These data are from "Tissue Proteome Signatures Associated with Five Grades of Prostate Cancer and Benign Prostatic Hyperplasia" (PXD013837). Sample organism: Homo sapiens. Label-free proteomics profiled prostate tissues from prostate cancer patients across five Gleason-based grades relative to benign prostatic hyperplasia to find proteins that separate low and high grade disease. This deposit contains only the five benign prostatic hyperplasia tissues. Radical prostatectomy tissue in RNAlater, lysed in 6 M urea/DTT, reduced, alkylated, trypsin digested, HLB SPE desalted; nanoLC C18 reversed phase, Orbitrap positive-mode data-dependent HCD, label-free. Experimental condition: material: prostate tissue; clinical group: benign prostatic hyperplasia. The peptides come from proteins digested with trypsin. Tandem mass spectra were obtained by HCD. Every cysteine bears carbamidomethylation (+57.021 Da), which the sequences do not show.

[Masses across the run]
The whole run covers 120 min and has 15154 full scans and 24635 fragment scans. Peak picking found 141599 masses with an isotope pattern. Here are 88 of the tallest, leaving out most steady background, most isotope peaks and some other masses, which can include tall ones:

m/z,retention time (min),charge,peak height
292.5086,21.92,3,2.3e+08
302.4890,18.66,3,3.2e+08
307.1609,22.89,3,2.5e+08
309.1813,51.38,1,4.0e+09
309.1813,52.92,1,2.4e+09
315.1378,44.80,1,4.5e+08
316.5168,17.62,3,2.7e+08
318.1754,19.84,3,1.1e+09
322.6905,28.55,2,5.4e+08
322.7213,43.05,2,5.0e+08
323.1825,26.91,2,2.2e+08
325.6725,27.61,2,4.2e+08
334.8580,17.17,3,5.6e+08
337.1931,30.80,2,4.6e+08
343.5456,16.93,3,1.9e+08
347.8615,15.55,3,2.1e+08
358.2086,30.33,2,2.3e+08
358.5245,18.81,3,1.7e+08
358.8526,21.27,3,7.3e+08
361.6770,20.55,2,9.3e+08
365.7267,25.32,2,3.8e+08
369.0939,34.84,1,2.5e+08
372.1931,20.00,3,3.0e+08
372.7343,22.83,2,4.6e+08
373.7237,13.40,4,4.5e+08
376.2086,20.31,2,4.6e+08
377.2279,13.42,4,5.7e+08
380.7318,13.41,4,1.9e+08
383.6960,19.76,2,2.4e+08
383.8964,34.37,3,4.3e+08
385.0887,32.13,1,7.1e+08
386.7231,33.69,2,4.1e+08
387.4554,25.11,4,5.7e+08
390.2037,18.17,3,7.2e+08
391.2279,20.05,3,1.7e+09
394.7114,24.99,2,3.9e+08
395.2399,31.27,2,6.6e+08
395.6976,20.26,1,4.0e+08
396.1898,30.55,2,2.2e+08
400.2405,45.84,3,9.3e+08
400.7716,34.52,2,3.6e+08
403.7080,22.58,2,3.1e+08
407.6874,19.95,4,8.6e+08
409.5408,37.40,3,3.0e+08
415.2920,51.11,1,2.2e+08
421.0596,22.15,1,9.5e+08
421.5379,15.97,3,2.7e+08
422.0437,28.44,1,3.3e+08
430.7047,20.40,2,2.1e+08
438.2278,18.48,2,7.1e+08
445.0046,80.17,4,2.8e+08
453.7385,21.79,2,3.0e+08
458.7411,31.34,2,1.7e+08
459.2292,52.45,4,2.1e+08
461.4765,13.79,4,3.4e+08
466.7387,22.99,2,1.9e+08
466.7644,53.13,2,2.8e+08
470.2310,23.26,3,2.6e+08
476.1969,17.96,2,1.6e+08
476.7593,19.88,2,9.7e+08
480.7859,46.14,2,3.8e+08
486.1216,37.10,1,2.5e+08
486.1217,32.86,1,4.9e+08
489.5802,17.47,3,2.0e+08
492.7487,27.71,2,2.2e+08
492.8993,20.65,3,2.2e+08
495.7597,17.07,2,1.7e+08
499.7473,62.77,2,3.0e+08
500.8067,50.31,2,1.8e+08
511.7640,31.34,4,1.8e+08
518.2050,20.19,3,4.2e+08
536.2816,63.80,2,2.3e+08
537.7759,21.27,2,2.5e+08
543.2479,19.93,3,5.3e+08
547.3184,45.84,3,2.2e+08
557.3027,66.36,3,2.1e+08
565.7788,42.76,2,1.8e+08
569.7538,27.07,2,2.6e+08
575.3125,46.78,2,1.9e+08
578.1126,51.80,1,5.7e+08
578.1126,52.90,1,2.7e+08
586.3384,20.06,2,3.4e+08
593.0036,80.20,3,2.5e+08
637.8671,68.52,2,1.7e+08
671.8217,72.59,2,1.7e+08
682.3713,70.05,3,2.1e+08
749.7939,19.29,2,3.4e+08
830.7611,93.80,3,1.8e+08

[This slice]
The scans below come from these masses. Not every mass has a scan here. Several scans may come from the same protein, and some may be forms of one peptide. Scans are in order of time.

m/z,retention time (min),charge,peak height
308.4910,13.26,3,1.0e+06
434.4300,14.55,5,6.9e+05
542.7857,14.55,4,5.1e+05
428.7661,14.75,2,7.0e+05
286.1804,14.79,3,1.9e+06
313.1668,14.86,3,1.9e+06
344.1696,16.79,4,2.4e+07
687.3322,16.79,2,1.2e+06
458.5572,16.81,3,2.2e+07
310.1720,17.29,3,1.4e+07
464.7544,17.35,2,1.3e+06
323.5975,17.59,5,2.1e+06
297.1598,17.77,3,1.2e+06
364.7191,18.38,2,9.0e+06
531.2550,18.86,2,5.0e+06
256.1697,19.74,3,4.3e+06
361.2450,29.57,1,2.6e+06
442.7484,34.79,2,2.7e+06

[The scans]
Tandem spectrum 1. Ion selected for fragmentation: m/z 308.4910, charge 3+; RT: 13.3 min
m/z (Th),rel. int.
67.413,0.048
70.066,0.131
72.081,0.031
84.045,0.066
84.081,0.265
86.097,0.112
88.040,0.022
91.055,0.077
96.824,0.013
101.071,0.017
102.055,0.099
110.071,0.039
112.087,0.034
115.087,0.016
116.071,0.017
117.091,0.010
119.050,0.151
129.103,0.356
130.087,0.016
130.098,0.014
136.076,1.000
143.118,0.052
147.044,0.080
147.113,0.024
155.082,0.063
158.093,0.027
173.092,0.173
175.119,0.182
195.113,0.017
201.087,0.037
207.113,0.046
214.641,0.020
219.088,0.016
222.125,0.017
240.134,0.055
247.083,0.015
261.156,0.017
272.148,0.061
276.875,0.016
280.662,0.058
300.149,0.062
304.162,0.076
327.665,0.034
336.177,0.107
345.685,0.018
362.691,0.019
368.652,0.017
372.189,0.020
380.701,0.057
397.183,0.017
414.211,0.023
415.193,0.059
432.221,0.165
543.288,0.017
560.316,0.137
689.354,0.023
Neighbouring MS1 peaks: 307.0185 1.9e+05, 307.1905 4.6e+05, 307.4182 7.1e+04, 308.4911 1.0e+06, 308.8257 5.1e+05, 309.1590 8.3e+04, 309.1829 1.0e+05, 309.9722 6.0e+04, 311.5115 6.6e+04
Identified fragments: 175.119 is y1, 304.162 is y2, 432.221 is y3, 560.316 is y4, 280.662 is y4²⁺, 689.354 is y5, 380.701 is y6²⁺, 158.093 is y1-NH3, 414.211 is y3-H2O, 415.193 is y3-NH3, 543.288 is y4-NH3, 272.148 is y4-NH3²⁺, 336.177 is y5-H2O²⁺, 372.189 is y6-NH3²⁺, 207.113 is a2, 173.092 is int. AE-CO, 201.087 is int. AE, 84.045 is immonium E-H2O, 84.081 is immonium K-NH3, 101.071 is immonium Q, 102.055 is immonium E, 112.087 is immonium R-NH3, 136.076 is immonium Y
Assignment: YAEKQER (confidence 99%)
From: Calponin-1 (CNN1, P51911)

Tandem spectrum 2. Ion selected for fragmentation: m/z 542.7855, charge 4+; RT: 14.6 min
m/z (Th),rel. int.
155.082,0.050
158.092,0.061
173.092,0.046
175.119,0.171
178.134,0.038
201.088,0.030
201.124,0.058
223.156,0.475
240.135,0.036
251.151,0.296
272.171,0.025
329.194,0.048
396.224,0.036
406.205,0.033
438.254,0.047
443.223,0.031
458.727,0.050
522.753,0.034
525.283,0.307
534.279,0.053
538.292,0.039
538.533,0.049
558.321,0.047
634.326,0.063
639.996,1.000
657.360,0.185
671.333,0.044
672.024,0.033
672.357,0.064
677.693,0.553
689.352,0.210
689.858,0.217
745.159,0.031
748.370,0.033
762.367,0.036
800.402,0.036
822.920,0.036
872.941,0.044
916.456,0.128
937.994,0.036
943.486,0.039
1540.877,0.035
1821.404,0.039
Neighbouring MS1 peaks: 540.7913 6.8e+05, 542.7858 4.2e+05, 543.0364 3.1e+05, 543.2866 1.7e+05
Identified fragments: 175.119 is y1, 406.205 is y4, 762.367 is y8, 916.456 is y10, 458.727 is y10²⁺, 689.352 is y14²⁺, 639.996 is y19³⁺, 677.693 is y20³⁺, 251.151 is b2, 396.224 is b7²⁺, 158.092 is y1-NH3, 822.920 is y16-NH3²⁺, 223.156 is a2, 538.292 is precursor-H2O⁴⁺, 538.533 is precursor-NH3⁴⁺, 155.082 is int. PG, 173.092 is int. AT, 689.858 is y14²⁺+i
Assignment: HLGAQQRPAHRPGPATSSSGR (confidence 90%)
From: Vinexin (SORBS3, O60504)

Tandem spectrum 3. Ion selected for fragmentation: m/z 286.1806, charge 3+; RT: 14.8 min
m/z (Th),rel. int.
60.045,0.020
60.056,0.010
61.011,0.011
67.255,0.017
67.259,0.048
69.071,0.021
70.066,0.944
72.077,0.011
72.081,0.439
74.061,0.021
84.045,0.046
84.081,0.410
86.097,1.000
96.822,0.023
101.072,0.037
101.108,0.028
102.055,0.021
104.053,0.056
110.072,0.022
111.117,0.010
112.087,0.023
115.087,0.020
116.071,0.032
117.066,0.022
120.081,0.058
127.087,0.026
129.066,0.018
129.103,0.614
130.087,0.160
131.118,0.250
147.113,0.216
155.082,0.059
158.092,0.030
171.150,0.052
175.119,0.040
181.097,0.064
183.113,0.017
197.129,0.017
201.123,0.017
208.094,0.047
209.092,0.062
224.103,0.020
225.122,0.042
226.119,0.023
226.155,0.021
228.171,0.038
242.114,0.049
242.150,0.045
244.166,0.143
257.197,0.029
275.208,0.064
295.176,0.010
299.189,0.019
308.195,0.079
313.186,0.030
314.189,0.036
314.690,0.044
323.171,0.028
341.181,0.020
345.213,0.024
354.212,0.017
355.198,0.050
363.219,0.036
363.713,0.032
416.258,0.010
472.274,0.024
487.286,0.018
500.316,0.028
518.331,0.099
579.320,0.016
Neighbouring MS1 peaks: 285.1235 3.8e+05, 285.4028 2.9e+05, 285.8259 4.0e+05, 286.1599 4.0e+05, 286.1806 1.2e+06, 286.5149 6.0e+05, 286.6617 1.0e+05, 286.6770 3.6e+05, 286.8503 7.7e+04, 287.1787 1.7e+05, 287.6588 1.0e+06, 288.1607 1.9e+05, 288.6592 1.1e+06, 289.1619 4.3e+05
Identified fragments: 147.113 is y1, 74.061 is y1²⁺, 275.208 is y2, 518.331 is y5, 308.195 is y6²⁺, 242.150 is b2, 129.103 is y1-H2O, 130.087 is y1-NH3, 257.197 is y2-H2O, 500.316 is y5-H2O, 299.189 is y6-H2O²⁺, 363.219 is y7-H2O²⁺, 363.713 is y7-NH3²⁺, 225.122 is b2-NH3, 127.087 is int. PG-CO, 155.082 is int. PG, 224.103 is int. PGS-H2O, 226.119 is int. QP, 228.171 is int. VK, 242.114 is int. PGS, 341.181 is int. PGSV, 60.045 is immonium S, 70.066 is immonium P, 72.081 is immonium V, 84.045 is immonium Q-NH3, 84.081 is immonium K-NH3, 86.097 is immonium L/I, 101.072 is immonium Q, 101.108 is immonium K
Assignment: LQPGSVKK (confidence 90%)
From: Calponin-1 (CNN1, P51911) (or a close relative)

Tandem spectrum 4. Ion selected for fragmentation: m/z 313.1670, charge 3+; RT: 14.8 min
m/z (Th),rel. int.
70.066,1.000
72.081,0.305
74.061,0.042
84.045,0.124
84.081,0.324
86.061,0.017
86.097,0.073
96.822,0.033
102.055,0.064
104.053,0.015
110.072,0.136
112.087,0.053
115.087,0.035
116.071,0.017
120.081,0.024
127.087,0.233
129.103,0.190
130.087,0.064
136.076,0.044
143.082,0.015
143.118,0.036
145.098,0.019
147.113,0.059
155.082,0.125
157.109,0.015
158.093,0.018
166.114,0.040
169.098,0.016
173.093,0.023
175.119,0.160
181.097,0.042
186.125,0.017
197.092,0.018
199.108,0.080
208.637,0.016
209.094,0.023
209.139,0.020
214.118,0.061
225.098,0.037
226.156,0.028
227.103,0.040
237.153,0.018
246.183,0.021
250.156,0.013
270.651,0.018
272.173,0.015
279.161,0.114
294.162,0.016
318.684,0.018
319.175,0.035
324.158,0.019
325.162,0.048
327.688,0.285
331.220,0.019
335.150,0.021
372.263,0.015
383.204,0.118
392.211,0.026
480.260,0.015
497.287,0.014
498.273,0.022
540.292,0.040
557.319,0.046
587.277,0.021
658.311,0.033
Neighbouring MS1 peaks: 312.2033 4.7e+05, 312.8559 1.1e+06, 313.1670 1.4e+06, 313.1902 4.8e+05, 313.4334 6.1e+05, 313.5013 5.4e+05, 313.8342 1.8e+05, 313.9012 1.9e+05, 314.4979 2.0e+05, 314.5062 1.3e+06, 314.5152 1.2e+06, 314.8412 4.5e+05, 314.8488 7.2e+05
Identified fragments: 175.119 is y1, 331.220 is y2, 166.114 is y2²⁺, 557.319 is y4, 279.161 is y4²⁺, 327.688 is y5²⁺, 392.211 is y6²⁺, 294.162 is y7³⁺, 155.082 is b2, 157.109 is y1-H2O, 158.093 is y1-NH3, 540.292 is y4-NH3, 270.651 is y4-NH3²⁺, 318.684 is y5-H2O²⁺, 319.175 is y5-NH3²⁺, 383.204 is y6-H2O²⁺, 127.087 is a2, 199.108 is int. PE-CO, 209.094 is int. PE-H2O, 227.103 is int. PE, 324.158 is int. PEP, 480.260 is int. PPER, 70.066 is immonium P, 84.045 is immonium E-H2O, 102.055 is immonium E, 112.087 is immonium R-NH3
Assignment: GPEPPERR (confidence 95%)
From: Solute carrier family 22 member 3 (SLC22A3, O75751)

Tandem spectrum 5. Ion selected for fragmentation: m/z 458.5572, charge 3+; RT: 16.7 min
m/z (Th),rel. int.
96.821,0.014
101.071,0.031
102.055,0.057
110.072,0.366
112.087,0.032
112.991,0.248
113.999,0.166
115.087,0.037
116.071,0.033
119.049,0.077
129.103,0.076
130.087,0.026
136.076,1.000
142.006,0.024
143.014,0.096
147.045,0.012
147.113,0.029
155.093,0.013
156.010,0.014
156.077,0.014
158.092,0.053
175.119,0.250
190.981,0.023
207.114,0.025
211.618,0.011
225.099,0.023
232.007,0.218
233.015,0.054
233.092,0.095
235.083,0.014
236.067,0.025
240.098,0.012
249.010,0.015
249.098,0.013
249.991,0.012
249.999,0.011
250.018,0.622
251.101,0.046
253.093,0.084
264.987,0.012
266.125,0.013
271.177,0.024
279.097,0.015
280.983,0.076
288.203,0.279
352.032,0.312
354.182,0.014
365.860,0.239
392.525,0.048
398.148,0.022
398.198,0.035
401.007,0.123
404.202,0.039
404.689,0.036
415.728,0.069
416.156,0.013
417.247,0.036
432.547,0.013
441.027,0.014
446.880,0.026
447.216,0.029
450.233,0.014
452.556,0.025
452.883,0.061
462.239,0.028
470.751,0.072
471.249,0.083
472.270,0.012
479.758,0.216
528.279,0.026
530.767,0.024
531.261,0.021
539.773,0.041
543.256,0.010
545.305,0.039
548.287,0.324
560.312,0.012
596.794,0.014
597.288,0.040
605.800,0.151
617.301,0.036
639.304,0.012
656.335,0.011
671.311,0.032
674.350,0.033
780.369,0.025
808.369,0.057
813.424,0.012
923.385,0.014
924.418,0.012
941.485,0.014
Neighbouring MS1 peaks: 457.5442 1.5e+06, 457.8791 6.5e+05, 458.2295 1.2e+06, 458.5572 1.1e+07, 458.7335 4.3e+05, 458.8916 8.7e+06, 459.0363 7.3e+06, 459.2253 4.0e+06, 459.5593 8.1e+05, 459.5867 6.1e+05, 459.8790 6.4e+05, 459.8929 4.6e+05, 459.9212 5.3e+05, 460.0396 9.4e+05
Identified fragments: 175.119 is y1, 288.203 is y2, 417.247 is y3, 545.305 is y4, 674.350 is y5, 415.728 is y6²⁺, 479.758 is y7²⁺, 548.287 is y8²⁺, 365.860 is y8³⁺, 605.800 is y9²⁺, 404.202 is y9³⁺, 279.097 is b2, 416.156 is b3, 158.092 is y1-NH3, 271.177 is y2-NH3, 528.279 is y4-NH3, 656.335 is y5-H2O, 813.424 is y6-NH3, 941.485 is y7-NH3, 470.751 is y7-H2O²⁺, 471.249 is y7-NH3²⁺, 539.773 is y8-NH3²⁺, 596.794 is y9-H2O²⁺, 597.288 is y9-NH3²⁺, 398.148 is b3-H2O, 251.101 is a2, 452.556 is precursor-H2O³⁺, 452.883 is precursor-NH3³⁺, 225.099 is int. DH-CO, 253.093 is int. DH, 266.125 is int. HQ, 543.256 is int. REQE, 101.071 is immonium Q, 102.055 is immonium E, 110.072 is immonium H, 112.087 is immonium R-NH3, 136.076 is immonium Y
Assignment: YDHQREQELR (confidence 99%)
From: Calponin-1 (CNN1, P51911)

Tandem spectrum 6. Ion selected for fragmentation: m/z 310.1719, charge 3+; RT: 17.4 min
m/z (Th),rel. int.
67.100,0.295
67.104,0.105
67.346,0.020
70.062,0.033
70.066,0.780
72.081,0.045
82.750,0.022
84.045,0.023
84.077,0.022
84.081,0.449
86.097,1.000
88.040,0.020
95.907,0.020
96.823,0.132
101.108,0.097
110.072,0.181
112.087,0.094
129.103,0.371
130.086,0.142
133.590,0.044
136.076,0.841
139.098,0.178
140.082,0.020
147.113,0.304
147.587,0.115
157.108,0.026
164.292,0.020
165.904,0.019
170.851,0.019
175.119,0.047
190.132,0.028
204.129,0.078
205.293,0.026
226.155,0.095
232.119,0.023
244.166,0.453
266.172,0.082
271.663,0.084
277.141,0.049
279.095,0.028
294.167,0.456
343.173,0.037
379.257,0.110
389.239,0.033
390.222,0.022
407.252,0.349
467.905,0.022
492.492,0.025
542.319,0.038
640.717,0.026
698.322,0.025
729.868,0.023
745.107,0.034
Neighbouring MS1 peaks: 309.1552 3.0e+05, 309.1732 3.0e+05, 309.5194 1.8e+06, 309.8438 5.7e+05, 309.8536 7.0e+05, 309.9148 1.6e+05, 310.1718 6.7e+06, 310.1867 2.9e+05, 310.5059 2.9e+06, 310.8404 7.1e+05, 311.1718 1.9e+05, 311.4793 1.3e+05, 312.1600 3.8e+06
Identified fragments: 147.113 is y1, 244.166 is y2, 294.167 is b2, 147.587 is b2²⁺, 407.252 is b3, 204.129 is b3²⁺, 343.173 is b5²⁺, 129.103 is y1-H2O, 130.086 is y1-NH3, 226.155 is y2-H2O, 277.141 is b2-NH3, 389.239 is b3-H2O, 390.222 is b3-NH3, 266.172 is a2, 379.257 is a3, 279.095 is int. YD, 70.066 is immonium P, 84.081 is immonium K-NH3, 86.097 is immonium L/I, 88.040 is immonium D, 101.108 is immonium K, 110.072 is immonium H, 112.087 is immonium R-NH3, 136.076 is immonium Y
Assignment: RHLYDPK (confidence 90%)
From: Calponin-1 (CNN1, P51911) (or a close relative)

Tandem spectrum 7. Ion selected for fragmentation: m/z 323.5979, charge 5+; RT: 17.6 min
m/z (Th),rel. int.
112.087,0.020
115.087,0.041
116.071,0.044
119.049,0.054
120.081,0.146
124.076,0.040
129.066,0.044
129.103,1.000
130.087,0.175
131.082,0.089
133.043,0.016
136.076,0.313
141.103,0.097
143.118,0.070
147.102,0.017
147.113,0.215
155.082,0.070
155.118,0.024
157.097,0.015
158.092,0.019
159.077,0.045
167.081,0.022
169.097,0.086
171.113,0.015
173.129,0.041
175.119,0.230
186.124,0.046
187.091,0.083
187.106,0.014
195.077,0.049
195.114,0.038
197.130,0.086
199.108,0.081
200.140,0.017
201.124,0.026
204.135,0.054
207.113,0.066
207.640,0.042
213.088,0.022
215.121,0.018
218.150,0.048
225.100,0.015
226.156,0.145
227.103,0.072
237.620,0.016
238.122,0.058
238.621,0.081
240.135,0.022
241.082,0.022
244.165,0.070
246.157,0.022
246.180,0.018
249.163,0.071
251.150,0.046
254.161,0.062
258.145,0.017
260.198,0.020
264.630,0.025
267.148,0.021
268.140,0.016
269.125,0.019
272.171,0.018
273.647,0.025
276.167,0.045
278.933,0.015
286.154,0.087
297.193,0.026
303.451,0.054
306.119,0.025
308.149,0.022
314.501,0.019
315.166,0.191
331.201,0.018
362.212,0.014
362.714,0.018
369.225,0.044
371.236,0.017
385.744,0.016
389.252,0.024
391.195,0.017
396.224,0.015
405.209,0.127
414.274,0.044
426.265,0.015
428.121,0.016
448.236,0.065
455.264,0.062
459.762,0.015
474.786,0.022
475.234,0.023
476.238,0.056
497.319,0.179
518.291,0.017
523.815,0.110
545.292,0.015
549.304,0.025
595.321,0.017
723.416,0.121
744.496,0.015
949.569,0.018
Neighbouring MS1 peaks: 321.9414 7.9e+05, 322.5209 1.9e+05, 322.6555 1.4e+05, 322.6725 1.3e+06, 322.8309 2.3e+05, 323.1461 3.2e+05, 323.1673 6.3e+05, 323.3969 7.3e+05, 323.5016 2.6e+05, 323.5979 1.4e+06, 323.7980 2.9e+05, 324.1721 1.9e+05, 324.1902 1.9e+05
Identified fragments: 147.113 is y1, 244.165 is y2, 497.319 is y4, 249.163 is y4²⁺, 723.416 is y6, 362.212 is y6²⁺, 474.786 is y8²⁺, 201.124 is b2, 129.103 is y1-H2O, 130.087 is y1-NH3, 226.156 is y2-H2O, 276.167 is b6-NH3²⁺, 173.129 is a2, 112.087 is immonium R-NH3, 362.714 is y6²⁺+i
Assignment: LSAKPAPPKPEPRPK isolated at M+1 (confidence 99%)
From: High mobility group nucleosome-binding domain-containing protein 4 (HMGN4, O00479)

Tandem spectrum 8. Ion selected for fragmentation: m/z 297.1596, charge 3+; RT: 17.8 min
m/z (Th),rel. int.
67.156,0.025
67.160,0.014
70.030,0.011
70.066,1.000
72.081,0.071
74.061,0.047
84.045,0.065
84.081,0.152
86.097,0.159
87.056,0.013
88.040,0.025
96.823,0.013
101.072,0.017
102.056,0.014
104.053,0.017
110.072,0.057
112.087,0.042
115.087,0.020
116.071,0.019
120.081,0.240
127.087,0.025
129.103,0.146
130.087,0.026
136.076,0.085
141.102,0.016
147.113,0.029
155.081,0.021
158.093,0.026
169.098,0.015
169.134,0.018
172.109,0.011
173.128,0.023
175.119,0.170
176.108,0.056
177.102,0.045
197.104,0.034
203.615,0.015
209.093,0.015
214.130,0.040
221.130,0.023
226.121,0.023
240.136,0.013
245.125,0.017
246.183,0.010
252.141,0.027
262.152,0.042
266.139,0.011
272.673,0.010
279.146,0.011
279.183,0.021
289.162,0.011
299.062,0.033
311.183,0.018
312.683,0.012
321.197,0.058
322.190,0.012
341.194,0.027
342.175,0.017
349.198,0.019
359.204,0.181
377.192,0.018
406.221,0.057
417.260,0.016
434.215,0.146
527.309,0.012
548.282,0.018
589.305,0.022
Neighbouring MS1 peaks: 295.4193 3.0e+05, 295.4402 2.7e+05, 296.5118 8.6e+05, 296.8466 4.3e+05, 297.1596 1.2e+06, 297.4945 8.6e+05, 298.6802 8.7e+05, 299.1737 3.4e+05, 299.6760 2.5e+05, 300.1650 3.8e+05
Identified fragments: 175.119 is y1, 262.152 is y2, 359.204 is y3, 226.121 is y6³⁺, 214.130 is b2, 377.192 is b3, 434.215 is b4, 266.139 is b5²⁺, 158.093 is y1-NH3, 245.125 is y2-NH3, 341.194 is y3-H2O, 342.175 is y3-NH3, 197.104 is b2-NH3, 349.198 is a3, 406.221 is a4, 127.087 is int. GP-CO, 155.081 is int. GP, 70.066 is immonium P, 112.087 is immonium R-NH3, 136.076 is immonium Y
Assignment: GRYGPPSR (confidence 99%)
From: Serine/arginine-rich splicing factor 1 (SRSF1, Q07955)

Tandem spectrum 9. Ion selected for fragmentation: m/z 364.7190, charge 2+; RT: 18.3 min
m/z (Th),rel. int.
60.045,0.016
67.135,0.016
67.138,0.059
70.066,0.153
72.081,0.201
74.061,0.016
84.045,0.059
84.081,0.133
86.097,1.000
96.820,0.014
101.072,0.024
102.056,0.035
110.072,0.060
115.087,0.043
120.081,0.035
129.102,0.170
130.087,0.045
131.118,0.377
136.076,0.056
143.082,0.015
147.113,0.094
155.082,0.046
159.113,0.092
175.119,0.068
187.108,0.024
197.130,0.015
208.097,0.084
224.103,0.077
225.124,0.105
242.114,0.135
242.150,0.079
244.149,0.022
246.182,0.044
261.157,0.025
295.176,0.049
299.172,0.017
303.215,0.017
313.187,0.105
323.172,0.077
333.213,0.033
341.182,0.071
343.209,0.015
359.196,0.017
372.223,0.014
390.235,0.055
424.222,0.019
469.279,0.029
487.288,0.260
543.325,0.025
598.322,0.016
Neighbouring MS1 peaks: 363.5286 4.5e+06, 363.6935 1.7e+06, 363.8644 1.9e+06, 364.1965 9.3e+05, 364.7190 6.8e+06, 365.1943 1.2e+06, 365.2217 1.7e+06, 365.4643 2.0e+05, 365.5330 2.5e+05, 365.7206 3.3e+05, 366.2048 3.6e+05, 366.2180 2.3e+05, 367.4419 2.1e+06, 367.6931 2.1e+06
Compared with scan 3, the neutral mass is about 128.10 Da lighter. Shared peaks include scan 3's b2 and y1. Moved by the same mass, divided by the ion's charge: that scan's y5 to 390.235 (y4 here), y6²⁺ to 244.149 (y5²⁺ here).
Identified fragments: 147.113 is y1, 246.182 is y2, 333.213 is y3, 390.235 is y4, 487.288 is y5, 244.149 is y5²⁺, 242.150 is b2, 129.102 is y1-H2O, 130.087 is y1-NH3, 372.223 is y4-H2O, 187.108 is y4-NH3²⁺, 469.279 is y5-H2O, 598.322 is y6-NH3, 299.172 is y6-H2O²⁺, 225.124 is b2-NH3, 155.082 is int. PG, 224.103 is int. PGS-H2O, 242.114 is int. PGS, 341.182 is int. PGSV, 60.045 is immonium S, 70.066 is immonium P, 72.081 is immonium V, 84.045 is immonium Q-NH3, 84.081 is immonium K-NH3, 86.097 is immonium L/I, 101.072 is immonium Q
Assignment: LQPGSVK (confidence 98%)
From: Calponin-1 (CNN1, P51911) (or a close relative)

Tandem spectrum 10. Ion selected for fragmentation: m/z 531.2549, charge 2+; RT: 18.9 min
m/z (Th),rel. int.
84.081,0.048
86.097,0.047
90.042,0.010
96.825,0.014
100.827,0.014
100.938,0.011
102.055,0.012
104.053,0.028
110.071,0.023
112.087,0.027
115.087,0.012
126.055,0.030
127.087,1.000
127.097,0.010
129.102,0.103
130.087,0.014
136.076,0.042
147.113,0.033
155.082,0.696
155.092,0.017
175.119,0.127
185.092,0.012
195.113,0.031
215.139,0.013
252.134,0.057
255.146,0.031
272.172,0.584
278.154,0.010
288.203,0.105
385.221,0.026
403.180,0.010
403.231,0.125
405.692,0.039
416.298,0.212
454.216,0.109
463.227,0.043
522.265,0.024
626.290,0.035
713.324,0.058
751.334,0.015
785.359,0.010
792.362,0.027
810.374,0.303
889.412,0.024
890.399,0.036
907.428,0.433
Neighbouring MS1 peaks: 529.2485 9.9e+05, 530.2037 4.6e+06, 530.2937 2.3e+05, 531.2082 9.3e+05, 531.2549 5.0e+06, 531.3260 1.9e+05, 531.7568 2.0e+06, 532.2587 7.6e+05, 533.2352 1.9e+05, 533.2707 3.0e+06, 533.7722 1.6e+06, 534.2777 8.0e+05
Identified fragments: 175.119 is y1, 463.227 is y5, 626.290 is y6, 810.374 is y8, 405.692 is y8²⁺, 907.428 is y9, 454.216 is y9²⁺, 155.082 is b2, 252.134 is b3, 713.324 is b8, 792.362 is y8-H2O, 889.412 is y9-H2O, 890.399 is y9-NH3, 127.087 is a2, 185.092 is int. PS, 195.113 is int. PP, 112.087 is immonium R-NH3, 136.076 is immonium Y
Assignment: GPPPSYGGSSR (confidence 99%)
From: RNA-binding motif protein, X chromosome (RBMX, P38159) (or a close relative)

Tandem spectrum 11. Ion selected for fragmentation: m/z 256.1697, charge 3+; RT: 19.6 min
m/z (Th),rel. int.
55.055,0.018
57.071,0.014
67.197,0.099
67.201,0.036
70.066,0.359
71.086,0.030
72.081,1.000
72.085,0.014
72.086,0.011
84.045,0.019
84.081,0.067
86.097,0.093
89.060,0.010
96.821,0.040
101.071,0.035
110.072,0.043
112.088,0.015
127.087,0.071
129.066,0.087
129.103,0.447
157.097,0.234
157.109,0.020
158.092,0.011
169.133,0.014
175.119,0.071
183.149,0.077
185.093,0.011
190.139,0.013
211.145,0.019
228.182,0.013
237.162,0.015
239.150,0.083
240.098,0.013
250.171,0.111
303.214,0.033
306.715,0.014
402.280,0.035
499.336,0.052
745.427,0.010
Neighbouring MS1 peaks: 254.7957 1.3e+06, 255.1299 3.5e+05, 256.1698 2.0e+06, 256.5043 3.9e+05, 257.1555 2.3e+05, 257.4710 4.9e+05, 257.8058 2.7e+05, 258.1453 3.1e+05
Identified fragments: 175.119 is y1, 303.214 is y2, 402.280 is y3, 499.336 is y4, 250.171 is y4²⁺, 306.715 is y5²⁺, 237.162 is y6³⁺, 157.109 is y1-H2O, 158.092 is y1-NH3, 127.087 is a2, 183.149 is int. PL-CO, 211.145 is int. PL, 70.066 is immonium P, 72.081 is immonium V, 84.081 is immonium K-NH3, 86.097 is immonium L/I, 112.088 is immonium R-NH3
Assignment: GPLPVKR (confidence 98%)
From: RNA-binding motif protein, X chromosome (RBMX, P38159) (or a close relative)

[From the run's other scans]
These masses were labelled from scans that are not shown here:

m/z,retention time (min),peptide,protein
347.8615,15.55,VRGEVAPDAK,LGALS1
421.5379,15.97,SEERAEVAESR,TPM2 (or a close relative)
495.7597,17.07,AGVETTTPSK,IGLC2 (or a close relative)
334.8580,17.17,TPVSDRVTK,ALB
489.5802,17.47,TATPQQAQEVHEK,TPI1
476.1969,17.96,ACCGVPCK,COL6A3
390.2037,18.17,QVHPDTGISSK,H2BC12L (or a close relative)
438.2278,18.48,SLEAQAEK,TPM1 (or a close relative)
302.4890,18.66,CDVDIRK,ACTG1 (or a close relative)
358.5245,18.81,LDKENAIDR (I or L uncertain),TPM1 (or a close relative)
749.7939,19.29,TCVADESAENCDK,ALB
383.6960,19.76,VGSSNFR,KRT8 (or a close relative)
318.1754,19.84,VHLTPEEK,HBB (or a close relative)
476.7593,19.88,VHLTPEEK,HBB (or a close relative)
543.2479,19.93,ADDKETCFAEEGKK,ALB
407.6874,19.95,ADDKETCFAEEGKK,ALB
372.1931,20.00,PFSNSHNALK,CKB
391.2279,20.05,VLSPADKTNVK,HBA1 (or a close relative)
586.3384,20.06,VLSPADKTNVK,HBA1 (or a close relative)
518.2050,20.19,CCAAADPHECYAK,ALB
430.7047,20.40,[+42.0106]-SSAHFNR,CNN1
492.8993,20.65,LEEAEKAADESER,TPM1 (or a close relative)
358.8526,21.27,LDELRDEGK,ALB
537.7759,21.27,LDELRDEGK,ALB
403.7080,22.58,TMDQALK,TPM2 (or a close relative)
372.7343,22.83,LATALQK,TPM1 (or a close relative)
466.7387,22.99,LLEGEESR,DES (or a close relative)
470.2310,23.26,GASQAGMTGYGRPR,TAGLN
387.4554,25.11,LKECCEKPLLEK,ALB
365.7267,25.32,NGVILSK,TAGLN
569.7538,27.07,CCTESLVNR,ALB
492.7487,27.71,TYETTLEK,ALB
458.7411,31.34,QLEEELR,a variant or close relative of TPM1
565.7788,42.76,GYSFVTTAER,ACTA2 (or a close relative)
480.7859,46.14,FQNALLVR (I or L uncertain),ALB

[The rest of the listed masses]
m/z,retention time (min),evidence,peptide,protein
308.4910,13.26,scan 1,YAEKQER,CNN1
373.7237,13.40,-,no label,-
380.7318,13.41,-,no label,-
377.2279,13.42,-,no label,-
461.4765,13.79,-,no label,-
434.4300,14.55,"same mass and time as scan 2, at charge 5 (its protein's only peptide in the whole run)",HLGAQQRPAHRPGPATSSSGR,SORBS3 (rests on one peptide)
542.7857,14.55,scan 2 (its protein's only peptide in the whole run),HLGAQQRPAHRPGPATSSSGR,SORBS3 (rests on one peptide)
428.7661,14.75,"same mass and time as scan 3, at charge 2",LQPGSVKK,CNN1 (or a close relative)
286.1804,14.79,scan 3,LQPGSVKK,CNN1 (or a close relative)
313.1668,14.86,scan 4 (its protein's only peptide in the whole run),GPEPPERR,SLC22A3 (rests on one peptide)
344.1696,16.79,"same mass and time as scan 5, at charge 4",YDHQREQELR,CNN1
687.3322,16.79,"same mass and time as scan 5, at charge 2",YDHQREQELR,CNN1
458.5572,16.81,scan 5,YDHQREQELR,CNN1
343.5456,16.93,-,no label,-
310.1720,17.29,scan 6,RHLYDPK,CNN1 (or a close relative)
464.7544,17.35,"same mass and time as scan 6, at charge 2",RHLYDPK,CNN1 (or a close relative)
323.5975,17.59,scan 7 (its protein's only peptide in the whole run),LSAKPAPPKPEPRPK isolated at M+1,HMGN4 (rests on one peptide)
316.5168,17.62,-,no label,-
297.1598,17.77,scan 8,GRYGPPSR,SRSF1
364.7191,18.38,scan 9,LQPGSVK,CNN1 (or a close relative)
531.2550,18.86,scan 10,GPPPSYGGSSR,RBMX (or a close relative)
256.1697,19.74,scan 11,GPLPVKR,RBMX (or a close relative)
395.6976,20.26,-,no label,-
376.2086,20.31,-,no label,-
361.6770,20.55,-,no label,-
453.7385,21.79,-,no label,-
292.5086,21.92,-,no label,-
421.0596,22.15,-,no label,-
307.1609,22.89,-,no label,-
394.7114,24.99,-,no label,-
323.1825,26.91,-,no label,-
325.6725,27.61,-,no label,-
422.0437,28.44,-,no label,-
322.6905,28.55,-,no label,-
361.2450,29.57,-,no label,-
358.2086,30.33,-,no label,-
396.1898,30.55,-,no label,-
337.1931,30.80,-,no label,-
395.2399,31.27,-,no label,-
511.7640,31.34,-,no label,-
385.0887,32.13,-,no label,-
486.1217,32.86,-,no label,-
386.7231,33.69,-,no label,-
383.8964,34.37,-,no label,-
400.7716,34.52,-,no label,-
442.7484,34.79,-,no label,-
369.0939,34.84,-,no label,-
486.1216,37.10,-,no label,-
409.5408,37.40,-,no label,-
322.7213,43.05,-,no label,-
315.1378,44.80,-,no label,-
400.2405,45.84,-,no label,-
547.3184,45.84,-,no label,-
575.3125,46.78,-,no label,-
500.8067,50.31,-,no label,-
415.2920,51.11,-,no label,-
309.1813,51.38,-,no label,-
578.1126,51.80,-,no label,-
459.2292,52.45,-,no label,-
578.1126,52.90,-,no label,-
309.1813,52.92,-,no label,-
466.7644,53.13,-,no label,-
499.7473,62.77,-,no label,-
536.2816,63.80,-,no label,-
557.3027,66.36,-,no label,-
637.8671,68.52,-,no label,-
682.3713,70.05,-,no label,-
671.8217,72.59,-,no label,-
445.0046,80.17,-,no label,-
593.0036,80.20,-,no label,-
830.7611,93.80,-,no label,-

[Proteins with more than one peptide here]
- Scans 1, 3, 5, 6 and 9: 5 peptides of Calponin-1 (CNN1, P51911). These scans cover residues 26-35, 67-74, 144-150 and 186-192 of its 297 residues. 3 of the peptides could also come from a close relative.
- Scans 10 and 11: 2 peptides of RNA-binding motif protein, X chromosome (RBMX, P38159). These scans cover residues 145-151 and 299-309 of its 391 residues. Each could also come from a close relative.